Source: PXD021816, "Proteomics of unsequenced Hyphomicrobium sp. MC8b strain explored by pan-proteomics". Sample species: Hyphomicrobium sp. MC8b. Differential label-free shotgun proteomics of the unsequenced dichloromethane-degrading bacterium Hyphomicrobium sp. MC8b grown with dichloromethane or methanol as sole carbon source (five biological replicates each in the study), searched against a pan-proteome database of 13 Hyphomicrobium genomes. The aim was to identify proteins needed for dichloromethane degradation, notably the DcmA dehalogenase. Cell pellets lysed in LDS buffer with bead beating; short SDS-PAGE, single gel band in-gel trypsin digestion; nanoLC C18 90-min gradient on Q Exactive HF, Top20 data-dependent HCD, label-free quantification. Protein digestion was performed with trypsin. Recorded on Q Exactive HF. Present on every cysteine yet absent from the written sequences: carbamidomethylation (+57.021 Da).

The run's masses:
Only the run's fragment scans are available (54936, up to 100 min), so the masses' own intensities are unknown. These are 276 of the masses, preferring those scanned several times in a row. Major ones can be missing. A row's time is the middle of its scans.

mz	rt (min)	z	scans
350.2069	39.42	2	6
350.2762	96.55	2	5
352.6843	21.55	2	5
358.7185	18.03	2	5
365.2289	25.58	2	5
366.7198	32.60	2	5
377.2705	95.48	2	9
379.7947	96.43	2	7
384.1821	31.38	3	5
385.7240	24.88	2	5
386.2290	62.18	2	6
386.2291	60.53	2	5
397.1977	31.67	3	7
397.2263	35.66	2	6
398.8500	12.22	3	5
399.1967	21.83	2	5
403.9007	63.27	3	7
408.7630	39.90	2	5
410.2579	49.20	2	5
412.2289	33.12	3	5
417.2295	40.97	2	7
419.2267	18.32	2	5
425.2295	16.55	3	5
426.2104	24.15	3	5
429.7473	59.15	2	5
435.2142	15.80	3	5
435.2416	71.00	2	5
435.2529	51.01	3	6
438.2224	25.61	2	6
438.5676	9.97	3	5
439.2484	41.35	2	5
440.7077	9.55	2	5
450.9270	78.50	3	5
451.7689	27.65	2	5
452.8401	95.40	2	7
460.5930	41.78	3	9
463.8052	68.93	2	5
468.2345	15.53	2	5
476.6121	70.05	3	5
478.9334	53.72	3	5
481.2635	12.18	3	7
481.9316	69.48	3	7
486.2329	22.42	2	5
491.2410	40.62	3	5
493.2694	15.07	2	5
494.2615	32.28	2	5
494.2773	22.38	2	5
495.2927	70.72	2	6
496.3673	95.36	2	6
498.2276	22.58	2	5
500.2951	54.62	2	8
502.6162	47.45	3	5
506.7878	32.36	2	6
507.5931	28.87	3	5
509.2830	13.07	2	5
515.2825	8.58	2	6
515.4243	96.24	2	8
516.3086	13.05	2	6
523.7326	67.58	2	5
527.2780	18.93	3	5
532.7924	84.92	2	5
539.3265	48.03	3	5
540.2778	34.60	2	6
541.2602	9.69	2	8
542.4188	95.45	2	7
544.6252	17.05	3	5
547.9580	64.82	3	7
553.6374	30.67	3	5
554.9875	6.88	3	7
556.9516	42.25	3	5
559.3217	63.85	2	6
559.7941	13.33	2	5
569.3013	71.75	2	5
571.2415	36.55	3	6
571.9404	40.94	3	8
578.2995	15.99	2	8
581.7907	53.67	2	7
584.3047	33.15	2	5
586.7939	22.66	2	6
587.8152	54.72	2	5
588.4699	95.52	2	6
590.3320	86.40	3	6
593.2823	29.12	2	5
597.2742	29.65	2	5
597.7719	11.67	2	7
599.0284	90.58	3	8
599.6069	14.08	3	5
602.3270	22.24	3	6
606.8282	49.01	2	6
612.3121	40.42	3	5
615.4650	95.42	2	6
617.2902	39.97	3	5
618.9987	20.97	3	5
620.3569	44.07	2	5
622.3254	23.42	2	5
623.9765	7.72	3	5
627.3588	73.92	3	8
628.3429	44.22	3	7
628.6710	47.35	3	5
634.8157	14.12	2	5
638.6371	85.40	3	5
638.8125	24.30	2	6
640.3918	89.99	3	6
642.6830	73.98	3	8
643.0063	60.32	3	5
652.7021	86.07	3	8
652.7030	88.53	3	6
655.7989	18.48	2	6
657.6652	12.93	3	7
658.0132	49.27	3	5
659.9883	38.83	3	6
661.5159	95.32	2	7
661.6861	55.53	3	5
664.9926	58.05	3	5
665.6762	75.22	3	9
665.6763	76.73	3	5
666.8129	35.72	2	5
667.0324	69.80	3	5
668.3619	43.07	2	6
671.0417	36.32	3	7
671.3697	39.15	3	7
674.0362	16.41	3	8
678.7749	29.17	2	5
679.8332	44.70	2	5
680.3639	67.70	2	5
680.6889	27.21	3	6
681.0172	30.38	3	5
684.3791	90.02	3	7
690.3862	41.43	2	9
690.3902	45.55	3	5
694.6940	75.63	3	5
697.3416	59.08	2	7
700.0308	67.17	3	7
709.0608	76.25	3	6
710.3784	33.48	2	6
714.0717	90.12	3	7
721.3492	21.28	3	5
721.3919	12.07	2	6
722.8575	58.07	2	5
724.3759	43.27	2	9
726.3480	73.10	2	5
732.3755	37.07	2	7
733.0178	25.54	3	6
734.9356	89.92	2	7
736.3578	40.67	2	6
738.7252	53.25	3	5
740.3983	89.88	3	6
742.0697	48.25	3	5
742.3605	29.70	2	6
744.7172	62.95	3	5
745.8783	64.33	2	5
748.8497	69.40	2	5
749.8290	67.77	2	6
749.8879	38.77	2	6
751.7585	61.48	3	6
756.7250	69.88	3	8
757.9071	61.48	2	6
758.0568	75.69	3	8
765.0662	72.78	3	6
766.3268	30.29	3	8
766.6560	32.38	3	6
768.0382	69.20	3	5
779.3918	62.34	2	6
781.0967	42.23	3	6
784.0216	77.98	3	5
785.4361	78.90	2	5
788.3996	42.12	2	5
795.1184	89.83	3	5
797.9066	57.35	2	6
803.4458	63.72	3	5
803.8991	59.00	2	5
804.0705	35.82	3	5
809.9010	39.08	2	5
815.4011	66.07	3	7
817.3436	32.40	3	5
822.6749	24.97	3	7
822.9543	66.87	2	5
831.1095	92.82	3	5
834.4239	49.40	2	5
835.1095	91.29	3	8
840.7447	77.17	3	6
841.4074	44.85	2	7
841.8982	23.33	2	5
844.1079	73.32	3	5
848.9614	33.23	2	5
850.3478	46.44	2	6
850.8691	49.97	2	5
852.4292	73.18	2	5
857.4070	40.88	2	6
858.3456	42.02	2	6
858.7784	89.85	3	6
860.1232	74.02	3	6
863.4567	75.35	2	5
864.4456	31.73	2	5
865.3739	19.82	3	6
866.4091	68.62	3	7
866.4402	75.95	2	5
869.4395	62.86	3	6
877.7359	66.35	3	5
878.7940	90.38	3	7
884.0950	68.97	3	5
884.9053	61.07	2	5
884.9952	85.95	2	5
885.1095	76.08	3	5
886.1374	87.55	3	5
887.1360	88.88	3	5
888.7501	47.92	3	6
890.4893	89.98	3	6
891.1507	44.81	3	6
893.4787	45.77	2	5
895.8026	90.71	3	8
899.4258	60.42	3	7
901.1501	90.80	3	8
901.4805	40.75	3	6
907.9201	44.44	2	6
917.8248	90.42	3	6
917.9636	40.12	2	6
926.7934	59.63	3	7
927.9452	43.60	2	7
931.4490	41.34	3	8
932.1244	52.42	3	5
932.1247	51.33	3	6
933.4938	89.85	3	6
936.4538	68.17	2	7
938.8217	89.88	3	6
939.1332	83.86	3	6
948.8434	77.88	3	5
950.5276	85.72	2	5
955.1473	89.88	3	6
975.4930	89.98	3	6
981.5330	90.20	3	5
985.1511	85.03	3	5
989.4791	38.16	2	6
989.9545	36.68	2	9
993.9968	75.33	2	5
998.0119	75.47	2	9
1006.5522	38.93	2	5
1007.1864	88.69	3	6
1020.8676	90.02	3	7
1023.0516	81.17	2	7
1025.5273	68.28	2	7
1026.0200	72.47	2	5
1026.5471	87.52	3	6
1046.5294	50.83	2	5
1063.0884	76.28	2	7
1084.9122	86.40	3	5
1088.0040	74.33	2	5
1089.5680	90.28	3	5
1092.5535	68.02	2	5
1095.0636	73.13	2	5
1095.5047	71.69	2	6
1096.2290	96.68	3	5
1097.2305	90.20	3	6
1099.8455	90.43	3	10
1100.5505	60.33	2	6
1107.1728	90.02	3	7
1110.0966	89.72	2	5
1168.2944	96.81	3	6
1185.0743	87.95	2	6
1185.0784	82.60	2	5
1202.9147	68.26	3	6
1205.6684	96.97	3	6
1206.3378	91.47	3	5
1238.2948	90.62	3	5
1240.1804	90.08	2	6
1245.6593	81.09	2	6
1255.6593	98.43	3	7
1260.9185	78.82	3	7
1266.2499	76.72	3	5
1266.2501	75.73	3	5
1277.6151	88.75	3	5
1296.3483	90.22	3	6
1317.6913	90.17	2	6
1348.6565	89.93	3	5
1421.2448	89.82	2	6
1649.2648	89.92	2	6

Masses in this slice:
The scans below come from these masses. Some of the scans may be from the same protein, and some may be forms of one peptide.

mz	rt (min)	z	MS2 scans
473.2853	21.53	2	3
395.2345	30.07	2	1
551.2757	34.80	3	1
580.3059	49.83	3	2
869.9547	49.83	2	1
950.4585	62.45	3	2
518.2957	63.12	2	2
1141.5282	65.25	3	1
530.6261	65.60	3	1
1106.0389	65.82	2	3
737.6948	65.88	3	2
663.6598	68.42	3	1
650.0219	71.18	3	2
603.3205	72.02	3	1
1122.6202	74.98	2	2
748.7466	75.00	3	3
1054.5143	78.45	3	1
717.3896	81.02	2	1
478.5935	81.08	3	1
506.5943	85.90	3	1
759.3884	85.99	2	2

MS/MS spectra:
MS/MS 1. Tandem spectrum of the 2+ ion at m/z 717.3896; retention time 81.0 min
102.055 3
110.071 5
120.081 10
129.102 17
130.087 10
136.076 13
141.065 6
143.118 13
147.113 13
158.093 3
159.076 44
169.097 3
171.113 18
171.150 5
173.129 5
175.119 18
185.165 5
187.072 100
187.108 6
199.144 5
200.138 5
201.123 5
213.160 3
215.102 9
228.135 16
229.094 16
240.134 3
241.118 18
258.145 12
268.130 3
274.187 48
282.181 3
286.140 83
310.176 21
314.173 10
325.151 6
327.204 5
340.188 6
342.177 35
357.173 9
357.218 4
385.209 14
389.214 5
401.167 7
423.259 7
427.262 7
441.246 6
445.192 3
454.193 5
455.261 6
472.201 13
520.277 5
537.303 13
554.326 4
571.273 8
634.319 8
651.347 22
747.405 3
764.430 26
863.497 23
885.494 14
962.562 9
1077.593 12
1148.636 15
Interpretation: DAVADVVLNNLYK
Certainty: high
Alternatives: n/a
Source protein: DNA gyrase subunit A (gyrA, A0A1I7N2R8, Hyphomicrobium facile)
Fragment annotation:
- 129.102: y1-H2O
- 130.087: y1-NH3
- 136.076: immonium Y
- 143.118: internal AV-CO
- 147.113: y1
- 159.076: a2
- 171.113: internal AV
- 171.150: internal VV-CO
- 185.165: internal VL-CO
- 187.072: b2
- 187.108: internal DV-CO
- 199.144: internal VV
- 200.138: internal LN-CO
- 213.160: internal VL
- 215.102: internal DV
- 228.135: internal LN
- 229.094: internal NN
- 258.145: a3
- 268.130: b3-H2O
- 286.140: b3
- 310.176: y2
- 314.173: internal DVV
- 327.204: internal VLN
- 342.177: internal LNN
- 357.173: b4
- 385.209: internal VADV
- 423.259: y3
- 441.246: internal VLNN
- 454.193: b5-H2O
- 455.261: internal LNNL
- 472.201: b5
- 520.277: y4-NH3
- 537.303: y4
- 571.273: b6
- 634.319: y5-NH3
- 651.347: y5
- 747.405: y6-NH3
- 764.430: y6
- 863.497: y7
- 962.562: y8
- 1077.593: y9
- 1148.636: y10

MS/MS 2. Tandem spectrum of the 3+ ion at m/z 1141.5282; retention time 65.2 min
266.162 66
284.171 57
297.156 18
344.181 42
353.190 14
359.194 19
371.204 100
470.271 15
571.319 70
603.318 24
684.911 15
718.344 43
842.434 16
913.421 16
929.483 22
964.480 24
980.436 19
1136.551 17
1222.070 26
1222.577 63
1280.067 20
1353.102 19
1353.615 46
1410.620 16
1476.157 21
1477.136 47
Interpretation: KTEIMDFEGDVDDEDLIQREDCVVTVSHK
Certainty: high
Alternatives: n/a
Source protein: DNA gyrase subunit A (gyrA, A0A1I7N2R8, Hyphomicrobium facile)
Fragment annotation:
- 266.162: y2-H2O
- 284.171: y2
- 344.181: internal TEI
- 353.190: y3-H2O
- 359.194: b3
- 371.204: y3
- 470.271: y4
- 571.319: y5
- 603.318: b5
- 718.344: b6
- 842.434: y14^2
- 929.483: y8
- 964.480: y16^2
- 1353.102: y23^2
- 1410.620: y24^2
- 1476.157: y25^2
- 1477.136: b25^2

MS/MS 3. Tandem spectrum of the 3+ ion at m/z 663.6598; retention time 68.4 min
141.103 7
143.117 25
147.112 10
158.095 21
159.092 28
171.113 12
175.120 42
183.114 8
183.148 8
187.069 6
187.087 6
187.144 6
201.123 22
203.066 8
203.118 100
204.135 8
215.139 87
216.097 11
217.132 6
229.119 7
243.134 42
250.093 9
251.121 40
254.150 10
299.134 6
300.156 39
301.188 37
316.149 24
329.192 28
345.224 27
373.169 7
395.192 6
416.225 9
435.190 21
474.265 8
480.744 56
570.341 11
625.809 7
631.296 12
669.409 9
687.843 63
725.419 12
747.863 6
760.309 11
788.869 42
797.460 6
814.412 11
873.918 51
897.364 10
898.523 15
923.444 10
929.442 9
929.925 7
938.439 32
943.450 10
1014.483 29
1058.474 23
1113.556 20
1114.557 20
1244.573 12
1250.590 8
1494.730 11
Interpretation: IEGISDLWDESNREGIR
Certainty: very high
Alternatives: n/a
Source protein: DNA gyrase subunit A (gyrA, A0A1I7N2R8, Hyphomicrobium facile)
Fragment annotation:
- 143.117: internal GI-CO
- 158.095: y1-NH3
- 159.092: immonium W
- 171.113: internal GI
- 175.120: y1
- 183.114: internal IS-H2O
- 187.069: internal EG
- 201.123: internal IS
- 203.066: internal SD
- 215.139: a2
- 229.119: internal DL
- 243.134: b2
- 300.156: b3
- 316.149: internal ISD
- 345.224: y3
- 373.169: internal GISD
- 416.225: y7^2
- 474.265: y4
- 480.744: y8^2
- 631.296: y10^2
- 687.843: y11^2
- 788.869: y13^2
- 814.412: y7-NH3
- 873.918: y15^2
- 929.442: y16-H2O^2
- 929.925: y16-NH3^2
- 938.439: y16^2
- 943.450: y8-NH3
- 1058.474: y9-NH3
- 1244.573: y10-NH3

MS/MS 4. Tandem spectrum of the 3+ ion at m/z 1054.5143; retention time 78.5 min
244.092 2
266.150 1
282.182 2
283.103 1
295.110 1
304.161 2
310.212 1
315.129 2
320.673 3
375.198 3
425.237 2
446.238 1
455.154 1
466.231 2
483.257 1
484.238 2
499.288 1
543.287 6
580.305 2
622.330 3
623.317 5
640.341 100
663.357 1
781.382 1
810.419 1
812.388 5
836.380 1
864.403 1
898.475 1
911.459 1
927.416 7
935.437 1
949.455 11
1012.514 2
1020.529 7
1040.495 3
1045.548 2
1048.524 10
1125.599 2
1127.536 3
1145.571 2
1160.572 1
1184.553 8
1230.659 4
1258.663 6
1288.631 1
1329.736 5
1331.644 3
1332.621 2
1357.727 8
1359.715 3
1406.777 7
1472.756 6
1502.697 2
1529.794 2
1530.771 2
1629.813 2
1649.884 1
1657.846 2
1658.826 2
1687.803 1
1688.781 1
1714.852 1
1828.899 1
Interpretation: LAQDFSMRVPLVDGQGNFGSIDGDPPAAER at M+2
Certainty: very high
Alternatives: n/a
Source protein: a variant or close relative of DNA gyrase subunit A (gyrA, A0A1I7N2R8, Hyphomicrobium facile)
Fragment annotation:
- 244.092: internal QD
- 266.150: internal PPA
- 304.161: y2
- 310.212: internal VPL
- 315.129: internal AQD
- 320.673: y6^2
- 375.198: y3
- 425.237: internal PLVD
- 446.238: y4
- 466.231: b8-H2O^2
- 543.287: y5
- 622.330: y6-H2O
- 623.317: y6-NH3
- 640.341: y6
- 812.388: y8
- 927.416: y9
- 949.455: b8
- 1020.529: a9
- 1040.495: y10
- 1048.524: b9
- 1127.536: y11
- 1145.571: b10
- 1184.553: y12
- 1230.659: a11
- 1258.663: b11
- 1329.736: a12
- 1357.727: b12
- 1472.756: b13
- 1502.697: y15
- 1529.794: b14
- 1657.846: b15
- 1714.852: b16
- 1828.899: b17

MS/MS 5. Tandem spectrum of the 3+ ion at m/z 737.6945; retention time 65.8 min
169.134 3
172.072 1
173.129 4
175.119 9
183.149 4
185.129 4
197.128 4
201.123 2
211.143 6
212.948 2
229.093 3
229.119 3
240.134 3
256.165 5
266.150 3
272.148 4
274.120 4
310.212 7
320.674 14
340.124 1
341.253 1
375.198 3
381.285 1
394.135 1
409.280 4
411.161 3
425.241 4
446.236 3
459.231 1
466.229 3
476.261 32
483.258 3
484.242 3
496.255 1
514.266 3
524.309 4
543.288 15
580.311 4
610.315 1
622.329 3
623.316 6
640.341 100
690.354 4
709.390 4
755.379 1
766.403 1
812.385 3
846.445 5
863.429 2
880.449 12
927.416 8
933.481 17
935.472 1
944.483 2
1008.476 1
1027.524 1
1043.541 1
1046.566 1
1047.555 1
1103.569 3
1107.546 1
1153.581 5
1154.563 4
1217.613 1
Interpretation: VPLVDGQGNFGSIDGDPPAAER
Certainty: very high
Alternatives: n/a
Source protein: DNA gyrase subunit A (gyrA, A0A1I7N2R8, Hyphomicrobium facile)
Fragment annotation:
- 169.134: a2
- 172.072: internal GN
- 173.129: internal SI-CO
- 175.119: y1
- 183.149: internal PL-CO
- 197.128: b2
- 201.123: internal SI
- 211.143: internal PL
- 229.119: internal ID
- 240.134: internal PAA
- 266.150: internal PPA
- 272.148: y5^2
- 310.212: b3
- 320.674: y6^2
- 375.198: y3
- 381.285: a4
- 409.280: b4
- 425.241: internal PLVD
- 446.236: y4
- 466.229: internal PPAAE
- 524.309: b5
- 543.288: y5
- 610.315: internal PLVDGQ
- 622.329: y6-H2O
- 623.316: y6-NH3
- 640.341: y6
- 709.390: b7
- 766.403: b8
- 812.385: y8
- 863.429: b9-NH3
- 880.449: b9
- 927.416: y9
- 1027.524: b10

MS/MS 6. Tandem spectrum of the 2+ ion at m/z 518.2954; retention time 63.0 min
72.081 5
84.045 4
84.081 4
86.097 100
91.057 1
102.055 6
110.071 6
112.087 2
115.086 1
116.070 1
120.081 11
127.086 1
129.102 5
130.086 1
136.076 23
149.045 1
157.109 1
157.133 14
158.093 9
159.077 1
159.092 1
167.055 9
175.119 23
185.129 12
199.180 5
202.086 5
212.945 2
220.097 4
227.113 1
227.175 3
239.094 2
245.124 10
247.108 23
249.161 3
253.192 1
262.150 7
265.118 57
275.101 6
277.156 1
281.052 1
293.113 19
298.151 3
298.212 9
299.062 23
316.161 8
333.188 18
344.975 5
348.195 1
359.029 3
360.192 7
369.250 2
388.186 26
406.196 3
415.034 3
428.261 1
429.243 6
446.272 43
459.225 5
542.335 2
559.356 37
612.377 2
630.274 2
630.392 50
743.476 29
Interpretation: EYLAILASR
Certainty: very high
Alternatives: n/a
Source protein: a variant or close relative of DNA gyrase subunit A (gyrA, A0A1I7N2R8, Hyphomicrobium facile)
Fragment annotation:
- 84.045: immonium E-H2O
- 86.097: immonium L/I
- 102.055: a1
- 112.087: immonium R-NH3
- 136.076: immonium Y
- 157.109: y1-H2O
- 157.133: internal LA-CO
- 158.093: y1-NH3
- 159.077: internal AS
- 175.119: y1
- 185.129: internal LA
- 199.180: internal IL-CO
- 227.175: internal IL
- 245.124: y2-NH3
- 249.161: internal YL-CO
- 262.150: y2
- 265.118: a2
- 275.101: b2-H2O
- 277.156: internal YL
- 293.113: b2
- 298.212: internal LAI
- 316.161: y3-NH3
- 333.188: y3
- 369.250: internal AILA
- 388.186: b3-H2O
- 406.196: b3
- 428.261: y4-H2O
- 429.243: y4-NH3
- 446.272: y4
- 459.225: b4-H2O
- 559.356: y5
- 612.377: y6-H2O
- 630.392: y6
- 743.476: y7

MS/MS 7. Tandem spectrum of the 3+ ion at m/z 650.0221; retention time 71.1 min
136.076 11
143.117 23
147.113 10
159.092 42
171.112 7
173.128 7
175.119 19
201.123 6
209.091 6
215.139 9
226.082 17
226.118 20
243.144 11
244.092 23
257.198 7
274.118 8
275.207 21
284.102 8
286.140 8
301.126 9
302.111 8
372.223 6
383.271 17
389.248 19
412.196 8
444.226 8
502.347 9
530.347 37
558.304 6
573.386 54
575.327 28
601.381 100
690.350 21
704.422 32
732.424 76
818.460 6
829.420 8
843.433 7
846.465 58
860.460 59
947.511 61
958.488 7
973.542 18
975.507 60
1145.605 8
Interpretation: RILFAMNELGLDWNKK
Certainty: very high
Alternatives: n/a
Source protein: DNA gyrase subunit A (gyrA, A0A1I7N2R8, Hyphomicrobium facile)
Fragment annotation:
- 143.117: internal LG-CO
- 147.113: y1
- 159.092: immonium W
- 171.112: internal LG
- 226.082: internal NE-H2O
- 243.144: internal NK
- 244.092: internal NE
- 257.198: y2-H2O
- 274.118: internal DW-CO
- 275.207: y2
- 286.140: internal GLD
- 302.111: internal DW
- 372.223: y3-NH3
- 383.271: b3
- 389.248: y3
- 502.347: a4
- 530.347: b4
- 558.304: y4-NH3
- 573.386: a5
- 575.327: y4
- 601.381: b5
- 690.350: y5
- 704.422: a6
- 732.424: b6
- 843.433: y7-NH3
- 846.465: b7
- 860.460: y7
- 947.511: a8
- 958.488: b8-NH3
- 973.542: y8
- 975.507: b8
- 1145.605: b10

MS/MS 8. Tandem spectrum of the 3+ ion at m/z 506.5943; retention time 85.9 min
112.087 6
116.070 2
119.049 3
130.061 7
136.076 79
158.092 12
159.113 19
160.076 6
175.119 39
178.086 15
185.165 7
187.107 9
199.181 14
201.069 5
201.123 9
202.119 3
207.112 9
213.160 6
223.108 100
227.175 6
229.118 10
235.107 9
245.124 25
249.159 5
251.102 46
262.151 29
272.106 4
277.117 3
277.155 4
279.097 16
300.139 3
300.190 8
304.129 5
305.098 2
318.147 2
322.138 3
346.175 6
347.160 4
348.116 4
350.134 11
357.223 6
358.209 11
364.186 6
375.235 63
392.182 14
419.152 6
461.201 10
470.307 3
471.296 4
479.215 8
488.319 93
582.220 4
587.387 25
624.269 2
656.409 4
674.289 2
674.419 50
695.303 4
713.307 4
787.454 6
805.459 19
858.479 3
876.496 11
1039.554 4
Interpretation: SYLDYAMSVIISR
Certainty: very high
Alternatives: n/a
Source protein: DNA gyrase subunit A (gyrA, A0A1I7N2R8, Hyphomicrobium facile)
Fragment annotation:
- 112.087: immonium R-NH3
- 136.076: immonium Y
- 158.092: y1-NH3
- 159.113: internal SV-CO
- 175.119: y1
- 185.165: internal VI-CO
- 187.107: internal SV
- 199.181: internal II-CO
- 201.123: internal IS
- 207.112: internal YA-CO
- 213.160: internal VI
- 223.108: a2
- 227.175: internal II
- 229.118: internal LD
- 235.107: internal YA
- 245.124: y2-NH3
- 249.159: internal YL-CO
- 251.102: b2
- 262.151: y2
- 277.155: internal YL
- 279.097: internal DY
- 300.139: internal MSV-H2O
- 300.190: internal SVI
- 318.147: internal MSV
- 346.175: b3-H2O
- 350.134: internal DYA
- 357.223: y3-H2O
- 358.209: y3-NH3
- 364.186: b3
- 375.235: y3
- 392.182: internal YLD
- 461.201: b4-H2O
- 470.307: y4-H2O
- 471.296: y4-NH3
- 479.215: b4
- 488.319: y4
- 587.387: y5
- 624.269: b5-H2O
- 656.409: y6-H2O
- 674.419: y6
- 695.303: b6-H2O
- 713.307: b6
- 787.454: y7-H2O
- 805.459: y7
- 858.479: y8-H2O
- 876.496: y8
- 1039.554: y9

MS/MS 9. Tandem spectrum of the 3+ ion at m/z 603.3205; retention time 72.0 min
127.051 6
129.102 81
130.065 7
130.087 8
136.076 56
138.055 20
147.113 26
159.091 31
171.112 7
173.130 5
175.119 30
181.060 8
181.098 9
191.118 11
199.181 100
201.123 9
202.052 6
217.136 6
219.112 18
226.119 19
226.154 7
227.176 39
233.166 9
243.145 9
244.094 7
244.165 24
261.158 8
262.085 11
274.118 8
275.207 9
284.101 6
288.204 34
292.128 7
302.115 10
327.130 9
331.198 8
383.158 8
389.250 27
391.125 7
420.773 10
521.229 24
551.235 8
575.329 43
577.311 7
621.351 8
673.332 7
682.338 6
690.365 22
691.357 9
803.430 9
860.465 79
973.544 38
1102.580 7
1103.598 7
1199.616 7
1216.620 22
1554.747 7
Relative to scan 7, the neutral mass is about 140.10 Da lighter. The peaks in common include that scan's y1, y2, y3, y4, y5, y7 and y8.
Interpretation: ILFAM[Oxidation]NELGLDWNKK
Certainty: very high
Alternatives: n/a
Source protein: DNA gyrase subunit A (gyrA, A0A1I7N2R8, Hyphomicrobium facile)
Fragment annotation:
- 129.102: y1-H2O
- 130.087: y1-NH3
- 147.113: y1
- 159.091: immonium W
- 171.112: internal LG
- 191.118: internal FA-CO
- 199.181: a2
- 219.112: internal FA
- 227.176: b2
- 233.166: internal LF-CO
- 243.145: internal NK
- 244.094: internal NE
- 261.158: internal LF
- 262.085: internal M[Oxidation]N
- 274.118: internal DW-CO
- 275.207: y2
- 302.115: internal DW
- 389.250: y3
- 391.125: internal M[Oxidation]NE
- 575.329: y4
- 673.332: y5-NH3
- 682.338: y11^2
- 690.365: y5
- 803.430: y6
- 860.465: y7
- 973.544: y8
- 1102.580: y9
- 1199.616: y10-NH3
- 1216.620: y10

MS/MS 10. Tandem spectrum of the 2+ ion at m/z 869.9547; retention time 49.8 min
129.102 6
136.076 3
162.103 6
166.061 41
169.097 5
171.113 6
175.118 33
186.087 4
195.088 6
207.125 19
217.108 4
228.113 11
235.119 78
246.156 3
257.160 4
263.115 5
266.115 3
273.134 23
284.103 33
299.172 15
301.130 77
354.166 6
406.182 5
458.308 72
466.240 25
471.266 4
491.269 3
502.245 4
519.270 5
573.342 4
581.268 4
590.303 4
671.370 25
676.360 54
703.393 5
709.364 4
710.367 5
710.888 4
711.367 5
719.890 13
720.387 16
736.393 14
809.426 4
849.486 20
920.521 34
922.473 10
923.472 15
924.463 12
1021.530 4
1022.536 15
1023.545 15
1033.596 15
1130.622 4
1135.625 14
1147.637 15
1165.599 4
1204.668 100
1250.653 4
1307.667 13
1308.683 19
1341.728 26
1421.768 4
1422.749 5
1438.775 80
Interpretation: YHPHGNLAIYDALVR
Certainty: very high
Alternatives: n/a
Source protein: DNA gyrase subunit A (gyrA, A0A1I7N2R8, Hyphomicrobium facile)
Fragment annotation:
- 136.076: immonium Y
- 175.118: y1
- 195.088: internal HG
- 207.125: internal HP-CO
- 235.119: internal HP
- 257.160: y2-NH3
- 273.134: a2
- 299.172: internal NLA
- 301.130: b2
- 406.182: internal PHGN
- 458.308: y4
- 519.270: internal PHGNL
- 573.342: y5
- 590.303: internal PHGNLA
- 671.370: y12^2
- 710.888: y13-H2O^2
- 711.367: y13-NH3^2
- 719.890: y13^2
- 720.387: y13^2 M+1
- 736.393: y6
- 849.486: y7
- 920.521: y8
- 1033.596: y9
- 1130.622: y10-NH3
- 1147.637: y10
- 1204.668: y11
- 1341.728: y12
- 1421.768: y13-NH3
- 1438.775: y13

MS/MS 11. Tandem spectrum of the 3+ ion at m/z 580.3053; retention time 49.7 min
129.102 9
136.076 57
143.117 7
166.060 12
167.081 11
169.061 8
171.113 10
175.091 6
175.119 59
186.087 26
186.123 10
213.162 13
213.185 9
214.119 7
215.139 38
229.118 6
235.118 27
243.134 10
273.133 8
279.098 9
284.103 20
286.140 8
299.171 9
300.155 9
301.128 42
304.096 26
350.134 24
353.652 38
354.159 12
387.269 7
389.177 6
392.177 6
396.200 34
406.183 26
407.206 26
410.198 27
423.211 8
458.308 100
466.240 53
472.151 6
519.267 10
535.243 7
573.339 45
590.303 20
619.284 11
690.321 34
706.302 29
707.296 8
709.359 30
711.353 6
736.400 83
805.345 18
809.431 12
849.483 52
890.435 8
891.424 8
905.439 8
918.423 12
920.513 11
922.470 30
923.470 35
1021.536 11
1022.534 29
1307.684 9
Same neutral mass as scan 10, at another charge and at about the same time. Recurring here: that scan's b2, y1, y4, y5, y6, y7 and y8.
Interpretation: YHPHGNLAIYDALVR
Certainty: very high
Alternatives: n/a
Source protein: DNA gyrase subunit A (gyrA, A0A1I7N2R8, Hyphomicrobium facile)
Fragment annotation:
- 136.076: immonium Y
- 175.119: y1
- 235.118: internal HP
- 273.133: a2
- 279.098: internal YD
- 299.171: internal NLA
- 300.155: internal DAL
- 301.128: b2
- 350.134: internal YDA
- 353.652: b6^2
- 387.269: y3
- 406.183: internal PHGN
- 410.198: b7^2
- 458.308: y4
- 519.267: internal PHGNL
- 535.243: b4
- 573.339: y5
- 590.303: internal PHGNLA
- 706.302: b6
- 736.400: y6
- 849.483: y7
- 890.435: b8
- 920.513: y8
Probable second peptide in the scan: LELDAPDTMR (2+, m/z 580.78): b2 243.134, y3 407.206, y5 619.284, y6 690.321, y7 805.345

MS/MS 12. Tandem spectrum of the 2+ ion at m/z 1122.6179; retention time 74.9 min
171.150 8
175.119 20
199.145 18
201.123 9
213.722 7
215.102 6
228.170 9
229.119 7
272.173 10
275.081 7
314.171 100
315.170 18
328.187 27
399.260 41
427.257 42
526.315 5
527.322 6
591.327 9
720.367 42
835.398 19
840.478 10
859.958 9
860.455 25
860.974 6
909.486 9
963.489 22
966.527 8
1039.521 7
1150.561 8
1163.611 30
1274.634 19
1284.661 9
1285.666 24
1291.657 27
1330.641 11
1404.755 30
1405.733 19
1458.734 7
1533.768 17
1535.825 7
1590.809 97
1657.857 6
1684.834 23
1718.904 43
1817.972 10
Interpretation: VVEIVKGELQ[Deamidated]AIKDEFATPR at M+1
Certainty: moderate
Alternatives: VVEIVKGELQAIKDEFATPR at M+2 [very low]
Source protein: a variant or close relative of DNA gyrase subunit A (gyrA, A0A1I7N2R8, Hyphomicrobium facile)
Fragment annotation, taking the likeliest candidate:
- 171.150: a2
- 175.119: y1
- 199.145: b2
- 272.173: y2
- 328.187: b3
- 591.327: y5
- 720.367: y6
- 835.398: y7
- 963.489: y8

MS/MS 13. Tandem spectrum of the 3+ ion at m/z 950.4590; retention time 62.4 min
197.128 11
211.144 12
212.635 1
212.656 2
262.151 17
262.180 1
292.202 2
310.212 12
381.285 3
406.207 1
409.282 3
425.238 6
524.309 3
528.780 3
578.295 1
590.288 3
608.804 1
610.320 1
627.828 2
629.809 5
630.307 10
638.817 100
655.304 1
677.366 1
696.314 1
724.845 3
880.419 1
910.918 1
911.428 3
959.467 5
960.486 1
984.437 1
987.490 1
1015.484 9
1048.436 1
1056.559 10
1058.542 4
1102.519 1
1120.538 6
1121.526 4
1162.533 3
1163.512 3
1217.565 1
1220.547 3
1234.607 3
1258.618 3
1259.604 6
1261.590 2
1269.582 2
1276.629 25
Interpretation: VPLVDGQGNFGSIDGDPPAAERYTESR at M+2
Certainty: high
Alternatives: n/a
Source protein: DNA gyrase subunit A (gyrA, A0A1I7N2R8, Hyphomicrobium facile)
Fragment annotation:
- 197.128: b2
- 211.144: internal PL
- 262.151: y2
- 292.202: b3-H2O
- 310.212: b3
- 381.285: a4
- 406.207: y6^2
- 409.282: b4
- 425.238: internal PLVD
- 524.309: b5
- 590.288: y10^2
- 610.320: internal PLVDGQ
- 629.809: y11-H2O^2
- 630.307: y11-NH3^2
- 638.817: y11^2
- 655.304: y5
- 724.845: y13^2
- 910.918: y17^2
- 911.428: y17^2 M+1
- 1162.533: y22^2
- 1258.618: y11-H2O
- 1259.604: y11-NH3
- 1269.582: y24^2
- 1276.629: y11

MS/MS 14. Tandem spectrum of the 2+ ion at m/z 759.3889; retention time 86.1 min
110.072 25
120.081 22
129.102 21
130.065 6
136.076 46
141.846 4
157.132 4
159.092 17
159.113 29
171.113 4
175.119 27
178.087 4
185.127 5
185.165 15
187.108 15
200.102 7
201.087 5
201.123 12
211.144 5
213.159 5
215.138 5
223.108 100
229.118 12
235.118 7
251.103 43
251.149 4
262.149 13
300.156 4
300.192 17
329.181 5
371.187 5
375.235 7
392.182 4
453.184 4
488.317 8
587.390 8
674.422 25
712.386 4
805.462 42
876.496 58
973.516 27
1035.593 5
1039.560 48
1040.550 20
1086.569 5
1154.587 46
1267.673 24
Same neutral mass as scan 8, at another charge and at about the same time. Shared peaks include scan 8's y2, y3, y4, y5, y6, y7, y8 and y9.
Interpretation: SYLDYAMSVIISR
Certainty: very high
Alternatives: n/a
Source protein: DNA gyrase subunit A (gyrA, A0A1I7N2R8, Hyphomicrobium facile)
Fragment annotation:
- 136.076: immonium Y
- 159.113: internal SV-CO
- 175.119: y1
- 185.165: internal VI-CO
- 187.108: internal SV
- 201.123: internal IS
- 213.159: internal VI
- 223.108: a2
- 229.118: internal LD
- 251.103: b2
- 262.149: y2
- 300.192: internal SVI
- 375.235: y3
- 392.182: internal YLD
- 453.184: internal YAMS
- 488.317: y4
- 587.390: y5
- 674.422: y6
- 805.462: y7
- 876.496: y8
- 1039.560: y9
- 1154.587: y10
- 1267.673: y11

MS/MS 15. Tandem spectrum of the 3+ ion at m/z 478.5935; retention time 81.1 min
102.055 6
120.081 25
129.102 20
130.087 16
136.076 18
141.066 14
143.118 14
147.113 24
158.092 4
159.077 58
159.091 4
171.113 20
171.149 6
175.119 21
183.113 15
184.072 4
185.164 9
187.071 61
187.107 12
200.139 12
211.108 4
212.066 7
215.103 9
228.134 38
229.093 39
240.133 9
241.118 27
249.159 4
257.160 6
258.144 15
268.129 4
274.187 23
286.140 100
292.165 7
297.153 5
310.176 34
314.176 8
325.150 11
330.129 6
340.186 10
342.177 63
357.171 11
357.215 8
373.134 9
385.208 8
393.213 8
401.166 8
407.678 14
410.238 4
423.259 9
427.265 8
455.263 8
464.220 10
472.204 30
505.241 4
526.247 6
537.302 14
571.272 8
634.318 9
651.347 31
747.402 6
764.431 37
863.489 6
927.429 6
Same neutral mass as scan 1, at another charge and at about the same time. The peaks in common include scan 1's b5, b6, y1, y2, y3, y4, y5 and y6.
Interpretation: DAVADVVLNNLYK
Certainty: very high
Alternatives: n/a
Source protein: DNA gyrase subunit A (gyrA, A0A1I7N2R8, Hyphomicrobium facile)
Fragment annotation:
- 129.102: y1-H2O
- 130.087: y1-NH3
- 136.076: immonium Y
- 143.118: internal AV-CO
- 147.113: y1
- 159.077: a2
- 171.113: internal AV
- 187.071: b2
- 187.107: internal DV-CO
- 200.139: internal LN-CO
- 215.103: internal DV
- 228.134: internal LN
- 229.093: internal NN
- 258.144: a3
- 268.129: b3-H2O
- 286.140: b3
- 292.165: y2-H2O
- 310.176: y2
- 342.177: internal LNN
- 385.208: internal VADV
- 423.259: y3
- 455.263: internal LNNL
- 472.204: b5
- 505.241: internal NNLY
- 537.302: y4
- 571.272: b6
- 634.318: y5-NH3
- 651.347: y5
- 747.402: y6-NH3
- 764.431: y6

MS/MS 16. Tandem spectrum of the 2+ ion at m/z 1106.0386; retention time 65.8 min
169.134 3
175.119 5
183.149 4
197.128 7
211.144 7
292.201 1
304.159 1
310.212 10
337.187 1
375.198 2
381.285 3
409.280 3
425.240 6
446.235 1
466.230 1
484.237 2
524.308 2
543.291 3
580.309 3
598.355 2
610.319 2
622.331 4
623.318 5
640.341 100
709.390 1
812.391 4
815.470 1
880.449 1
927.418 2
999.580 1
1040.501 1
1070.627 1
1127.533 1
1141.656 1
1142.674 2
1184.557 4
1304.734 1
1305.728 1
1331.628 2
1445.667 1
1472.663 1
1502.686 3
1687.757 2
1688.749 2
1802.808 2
Same neutral mass as scan 5, in a different charge state and at about the same time. Shared peaks include scan 5's b9, y1, y3, y4, y5, y6, y8 and y9.
Interpretation: VPLVDGQGNFGSIDGDPPAAER
Certainty: very high
Alternatives: n/a
Source protein: DNA gyrase subunit A (gyrA, A0A1I7N2R8, Hyphomicrobium facile)
Fragment annotation:
- 169.134: a2
- 175.119: y1
- 183.149: internal PL-CO
- 197.128: b2
- 211.144: internal PL
- 292.201: b3-H2O
- 304.159: y2
- 310.212: b3
- 337.187: internal PPAA
- 375.198: y3
- 381.285: a4
- 409.280: b4
- 425.240: internal PLVD
- 446.235: y4
- 466.230: internal PPAAE
- 524.308: b5
- 543.291: y5
- 610.319: internal PLVDGQ
- 622.331: y6-H2O
- 623.318: y6-NH3
- 640.341: y6
- 709.390: b7
- 812.391: y8
- 880.449: b9
- 927.418: y9
- 1040.501: y10
- 1127.533: y11
- 1184.557: y12
- 1331.628: y13
- 1445.667: y14
- 1502.686: y15
- 1687.757: y17
- 1688.749: y17 M+1
- 1802.808: y18

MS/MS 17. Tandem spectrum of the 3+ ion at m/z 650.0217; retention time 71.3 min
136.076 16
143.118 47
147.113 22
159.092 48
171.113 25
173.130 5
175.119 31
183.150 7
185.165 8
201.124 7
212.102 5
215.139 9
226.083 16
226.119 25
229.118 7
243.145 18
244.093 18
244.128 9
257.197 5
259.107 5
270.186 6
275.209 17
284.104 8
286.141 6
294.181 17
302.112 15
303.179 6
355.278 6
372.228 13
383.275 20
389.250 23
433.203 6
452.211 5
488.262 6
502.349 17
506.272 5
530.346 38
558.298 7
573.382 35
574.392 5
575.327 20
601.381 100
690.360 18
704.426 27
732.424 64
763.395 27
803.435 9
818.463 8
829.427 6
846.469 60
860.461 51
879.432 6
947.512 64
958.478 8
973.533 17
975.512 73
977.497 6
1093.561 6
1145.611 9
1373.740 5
Same precursor as scan 7 and at about the same time. Recurring here: that scan's b10, y1, y2, y3, y4, y5, y7 and y8.
Interpretation: RILFAMNELGLDWNKK
Certainty: very high
Alternatives: n/a
Source protein: DNA gyrase subunit A (gyrA, A0A1I7N2R8, Hyphomicrobium facile)
Fragment annotation:
- 143.118: internal LG-CO
- 147.113: y1
- 159.092: immonium W
- 171.113: internal LG
- 201.124: internal LD-CO
- 226.083: internal NE-H2O
- 229.118: internal LD
- 243.145: internal NK
- 244.093: internal NE
- 257.197: y2-H2O
- 275.209: y2
- 286.141: internal GLD
- 302.112: internal DW
- 355.278: a3
- 372.228: y3-NH3
- 383.275: b3
- 389.250: y3
- 488.262: b8^2
- 502.349: a4
- 530.346: b4
- 558.298: y4-NH3
- 575.327: y4
- 601.381: b5
- 690.360: y5
- 704.426: a6
- 732.424: b6
- 803.435: y6
- 829.427: b7-NH3
- 846.469: b7
- 860.461: y7
- 947.512: a8
- 958.478: b8-NH3
- 973.533: y8
- 975.512: b8
- 1145.611: b10
- 1373.740: b12

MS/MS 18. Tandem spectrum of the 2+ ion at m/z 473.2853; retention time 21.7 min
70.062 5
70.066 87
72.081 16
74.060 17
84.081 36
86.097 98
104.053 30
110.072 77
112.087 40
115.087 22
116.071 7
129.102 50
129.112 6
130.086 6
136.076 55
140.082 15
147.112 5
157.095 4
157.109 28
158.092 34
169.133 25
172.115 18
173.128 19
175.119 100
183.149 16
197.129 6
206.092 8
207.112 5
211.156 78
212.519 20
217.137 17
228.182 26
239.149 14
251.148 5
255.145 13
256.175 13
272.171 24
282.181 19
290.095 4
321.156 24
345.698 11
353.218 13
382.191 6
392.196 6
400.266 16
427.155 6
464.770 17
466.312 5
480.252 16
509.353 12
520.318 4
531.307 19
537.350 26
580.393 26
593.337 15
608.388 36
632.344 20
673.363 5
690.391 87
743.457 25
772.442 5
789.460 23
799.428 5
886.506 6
Interpretation: RVPLAAYR
Certainty: very high
Alternatives: n/a
Source protein: DNA gyrase subunit A (gyrA, A0A1I7N2R8, Hyphomicrobium facile)
Fragment annotation:
- 70.066: immonium P
- 72.081: immonium V
- 86.097: immonium L/I
- 112.087: immonium R-NH3
- 129.112: a1
- 136.076: immonium Y
- 157.109: y1-H2O
- 158.092: y1-NH3
- 169.133: internal VP-CO
- 175.119: y1
- 197.129: internal VP
- 228.182: a2
- 239.149: b2-NH3
- 256.175: b2
- 282.181: internal PLA
- 321.156: y2-NH3
- 345.698: y6^2
- 353.218: internal PLAA
- 392.196: y3-NH3
- 464.770: p-NH3^2
- 466.312: b4
- 480.252: y4
- 509.353: a5
- 520.318: b5-NH3
- 537.350: b5
- 580.393: a6
- 593.337: y5
- 608.388: b6
- 673.363: y6-NH3
- 690.391: y6
- 772.442: y7-NH3
- 789.460: y7

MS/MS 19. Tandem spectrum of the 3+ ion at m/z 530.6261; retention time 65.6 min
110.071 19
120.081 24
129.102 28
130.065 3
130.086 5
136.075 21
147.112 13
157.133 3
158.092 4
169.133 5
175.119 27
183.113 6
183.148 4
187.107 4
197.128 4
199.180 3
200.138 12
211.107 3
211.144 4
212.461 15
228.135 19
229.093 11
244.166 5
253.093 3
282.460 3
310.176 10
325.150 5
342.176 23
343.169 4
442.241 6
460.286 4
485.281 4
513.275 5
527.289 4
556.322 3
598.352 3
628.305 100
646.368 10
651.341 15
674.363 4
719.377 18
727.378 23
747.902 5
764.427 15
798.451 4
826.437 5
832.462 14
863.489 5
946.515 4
Relative to scan 1, the neutral mass is about 156.09 Da heavier. Recurring here: scan 1's y1, y2, y5, y6 and y7. Shifted by that mass: scan 1's b2 to 343.169 (b3 here), b3 to 442.241 (b4 here), b4 to 513.275 (b5 here), b5 to 628.305 (b6 here), b6 to 727.378 (b7 here).
Interpretation: RDAVADVVLNNLYK
Certainty: very high
Alternatives: n/a
Source protein: DNA gyrase subunit A (gyrA, A0A1I7N2R8, Hyphomicrobium facile)
Fragment annotation:
- 129.102: y1-H2O
- 130.086: y1-NH3
- 136.075: immonium Y
- 147.112: y1
- 200.138: internal LN-CO
- 228.135: internal LN
- 229.093: internal NN
- 310.176: y2
- 342.176: internal LNN
- 343.169: b3
- 442.241: b4
- 485.281: a5
- 513.275: b5
- 527.289: b10^2
- 628.305: b6
- 651.341: y5
- 727.378: b7
- 764.427: y6
- 826.437: b8
- 863.489: y7

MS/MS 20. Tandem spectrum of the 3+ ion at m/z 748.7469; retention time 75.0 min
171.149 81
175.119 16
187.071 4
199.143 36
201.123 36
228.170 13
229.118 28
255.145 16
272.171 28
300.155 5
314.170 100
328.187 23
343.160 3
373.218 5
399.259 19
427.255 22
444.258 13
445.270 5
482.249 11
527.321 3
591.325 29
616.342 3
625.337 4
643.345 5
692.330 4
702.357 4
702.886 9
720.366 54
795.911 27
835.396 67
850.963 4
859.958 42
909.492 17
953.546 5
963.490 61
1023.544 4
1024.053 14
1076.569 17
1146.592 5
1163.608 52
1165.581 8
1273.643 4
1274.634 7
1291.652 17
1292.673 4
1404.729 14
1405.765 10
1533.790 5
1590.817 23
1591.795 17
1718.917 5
Interpretation: VVEIVKGELQ[Deamidated]AIKDEFATPR at M+1
Certainty: moderate
Alternatives: VVEIVKGELQAIKDEFATPR at M+2 [very low]
Source protein: a variant or close relative of DNA gyrase subunit A (gyrA, A0A1I7N2R8, Hyphomicrobium facile)
Fragment annotation, taking the likeliest candidate:
- 171.149: a2
- 175.119: y1
- 187.071: internal GE
- 199.143: b2
- 201.123: internal VE-CO
- 228.170: internal VK
- 229.118: internal VE
- 255.145: y2-NH3
- 272.171: y2
- 300.155: internal GEL
- 314.170: internal LQ[Deamidated]A
- 328.187: b3
- 373.218: y3
- 427.255: internal LQ[Deamidated]AI
- 444.258: y4
- 482.249: y8^2
- 591.325: y5
- 702.357: y6-H2O
- 720.366: y6
- 835.396: y7
- 963.490: y8
- 1076.569: y9

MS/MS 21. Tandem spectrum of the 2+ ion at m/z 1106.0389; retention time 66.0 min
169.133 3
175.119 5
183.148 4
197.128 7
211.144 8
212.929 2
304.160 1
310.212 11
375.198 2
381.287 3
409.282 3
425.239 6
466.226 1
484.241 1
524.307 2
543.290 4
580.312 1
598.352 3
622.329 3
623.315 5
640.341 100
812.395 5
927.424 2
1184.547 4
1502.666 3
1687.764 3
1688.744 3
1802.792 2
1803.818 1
The same precursor as scan 16 and at about the same time. The peaks in common include scan 16's y3, y5, y6, y8, y9, y12, y17 and y18.
Interpretation: VPLVDGQGNFGSIDGDPPAAER
Certainty: very high
Alternatives: n/a
Source protein: DNA gyrase subunit A (gyrA, A0A1I7N2R8, Hyphomicrobium facile)
Fragment annotation:
- 169.133: a2
- 175.119: y1
- 183.148: internal PL-CO
- 197.128: b2
- 211.144: internal PL
- 304.160: y2
- 310.212: b3
- 375.198: y3
- 381.287: a4
- 409.282: b4
- 425.239: internal PLVD
- 466.226: internal PPAAE
- 524.307: b5
- 543.290: y5
- 622.329: y6-H2O
- 623.315: y6-NH3
- 640.341: y6
- 812.395: y8
- 927.424: y9
- 1184.547: y12
- 1687.764: y17
- 1802.792: y18

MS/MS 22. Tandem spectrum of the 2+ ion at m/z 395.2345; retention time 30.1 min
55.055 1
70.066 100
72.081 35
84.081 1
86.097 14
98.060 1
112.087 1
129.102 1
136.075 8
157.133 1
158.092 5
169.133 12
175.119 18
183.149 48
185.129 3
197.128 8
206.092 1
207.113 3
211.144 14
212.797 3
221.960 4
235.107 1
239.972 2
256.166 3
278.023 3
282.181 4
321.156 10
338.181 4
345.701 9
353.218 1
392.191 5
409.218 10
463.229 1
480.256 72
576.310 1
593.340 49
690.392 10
Compared with scan 18, the neutral mass is about 156.10 Da lighter. Recurring here: that scan's y1, y4, y5, y6 and y6^2.
Interpretation: VPLAAYR
Certainty: very high
Alternatives: n/a
Source protein: DNA gyrase subunit A (gyrA, A0A1I7N2R8, Hyphomicrobium facile)
Fragment annotation:
- 70.066: immonium P
- 72.081: immonium V
- 86.097: immonium L/I
- 112.087: immonium R-NH3
- 136.075: immonium Y
- 157.133: internal LA-CO
- 158.092: y1-NH3
- 169.133: a2
- 175.119: y1
- 183.149: internal PL-CO
- 185.129: internal LA
- 197.128: b2
- 207.113: internal AY-CO
- 211.144: internal PL
- 235.107: internal AY
- 256.166: internal LAA
- 282.181: internal PLA
- 321.156: y2-NH3
- 338.181: y2
- 345.701: y6^2
- 353.218: internal PLAA
- 392.191: y3-NH3
- 409.218: y3
- 463.229: y4-NH3
- 480.256: y4
- 576.310: y5-NH3
- 593.340: y5
- 690.392: y6

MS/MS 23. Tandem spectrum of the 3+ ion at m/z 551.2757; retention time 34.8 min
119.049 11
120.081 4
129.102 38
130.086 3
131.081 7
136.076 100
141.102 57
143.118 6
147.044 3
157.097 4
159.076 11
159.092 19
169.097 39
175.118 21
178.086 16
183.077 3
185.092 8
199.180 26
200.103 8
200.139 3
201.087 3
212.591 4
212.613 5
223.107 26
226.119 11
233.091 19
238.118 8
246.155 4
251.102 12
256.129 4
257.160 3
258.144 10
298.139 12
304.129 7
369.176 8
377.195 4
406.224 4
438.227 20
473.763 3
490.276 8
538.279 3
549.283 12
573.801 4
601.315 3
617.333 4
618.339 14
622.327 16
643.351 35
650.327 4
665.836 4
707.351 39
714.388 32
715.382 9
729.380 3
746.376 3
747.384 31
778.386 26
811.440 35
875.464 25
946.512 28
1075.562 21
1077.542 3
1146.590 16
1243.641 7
Interpretation: YSASPAEAKEQLMAR
Certainty: very high
Alternatives: n/a
Source protein: DNA gyrase subunit A (gyrA, A0A1I7N2R8, Hyphomicrobium facile)
Fragment annotation:
- 131.081: internal SA-CO
- 136.076: immonium Y
- 141.102: internal PA-CO
- 157.097: internal SP-CO
- 159.076: internal SA
- 169.097: internal PA
- 175.118: y1
- 183.077: internal AE-H2O
- 185.092: internal SP
- 200.139: internal AK
- 201.087: internal AE
- 223.107: a2
- 233.091: b2-H2O
- 238.118: internal ASP-H2O
- 246.155: y2
- 251.102: b2
- 256.129: internal ASP
- 258.144: internal KE
- 298.139: internal PAE
- 304.129: b3-H2O
- 369.176: internal PAEA
- 377.195: y3
- 473.763: y8^2
- 490.276: y4
- 538.279: y9^2
- 573.801: y10^2
- 601.315: y5-NH3
- 618.339: y5
- 622.327: y11^2
- 665.836: y12^2
- 729.380: y6-H2O
- 747.384: y6
- 875.464: y7
- 946.512: y8
- 1075.562: y9
- 1146.590: y10
- 1243.641: y11

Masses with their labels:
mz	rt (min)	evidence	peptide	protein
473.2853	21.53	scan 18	RVPLAAYR	gyrA
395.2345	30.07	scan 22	VPLAAYR	gyrA
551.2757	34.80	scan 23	YSASPAEAKEQLMAR	gyrA
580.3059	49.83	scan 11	YHPHGNLAIYDALVR	gyrA
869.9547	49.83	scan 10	YHPHGNLAIYDALVR	gyrA
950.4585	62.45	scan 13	VPLVDGQGNFGSIDGDPPAAERYTESR at M+2	gyrA
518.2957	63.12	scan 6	EYLAILASR	a variant or close relative of gyrA
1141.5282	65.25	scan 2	KTEIMDFEGDVDDEDLIQREDCVVTVSHK	gyrA
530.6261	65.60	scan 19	RDAVADVVLNNLYK	gyrA
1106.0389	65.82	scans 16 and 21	VPLVDGQGNFGSIDGDPPAAER	gyrA
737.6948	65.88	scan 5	VPLVDGQGNFGSIDGDPPAAER	gyrA
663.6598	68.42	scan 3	IEGISDLWDESNREGIR	gyrA
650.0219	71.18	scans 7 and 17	RILFAMNELGLDWNKK	gyrA
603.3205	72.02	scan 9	ILFAM[Oxidation]NELGLDWNKK	gyrA
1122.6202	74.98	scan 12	VVEIVKGELQ[Deamidated]AIKDEFATPR at M+1 (uncertain)	a variant or close relative of gyrA
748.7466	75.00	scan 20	VVEIVKGELQ[Deamidated]AIKDEFATPR at M+1 (uncertain)	a variant or close relative of gyrA
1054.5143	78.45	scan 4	LAQDFSMRVPLVDGQGNFGSIDGDPPAAER at M+2	a variant or close relative of gyrA
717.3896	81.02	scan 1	DAVADVVLNNLYK	gyrA
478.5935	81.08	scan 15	DAVADVVLNNLYK	gyrA
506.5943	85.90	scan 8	SYLDYAMSVIISR	gyrA
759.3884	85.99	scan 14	SYLDYAMSVIISR	gyrA

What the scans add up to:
- Scans 1, 2, 3, 4, 5, 6, 7, 8, 9, 10, 11, 12, 13, 14, 15, 16, 17, 18, 19, 20, 21, 22 and 23: 16 peptides of DNA gyrase subunit A (gyrA, A0A1I7N2R8, Hyphomicrobium facile) or of its close relatives.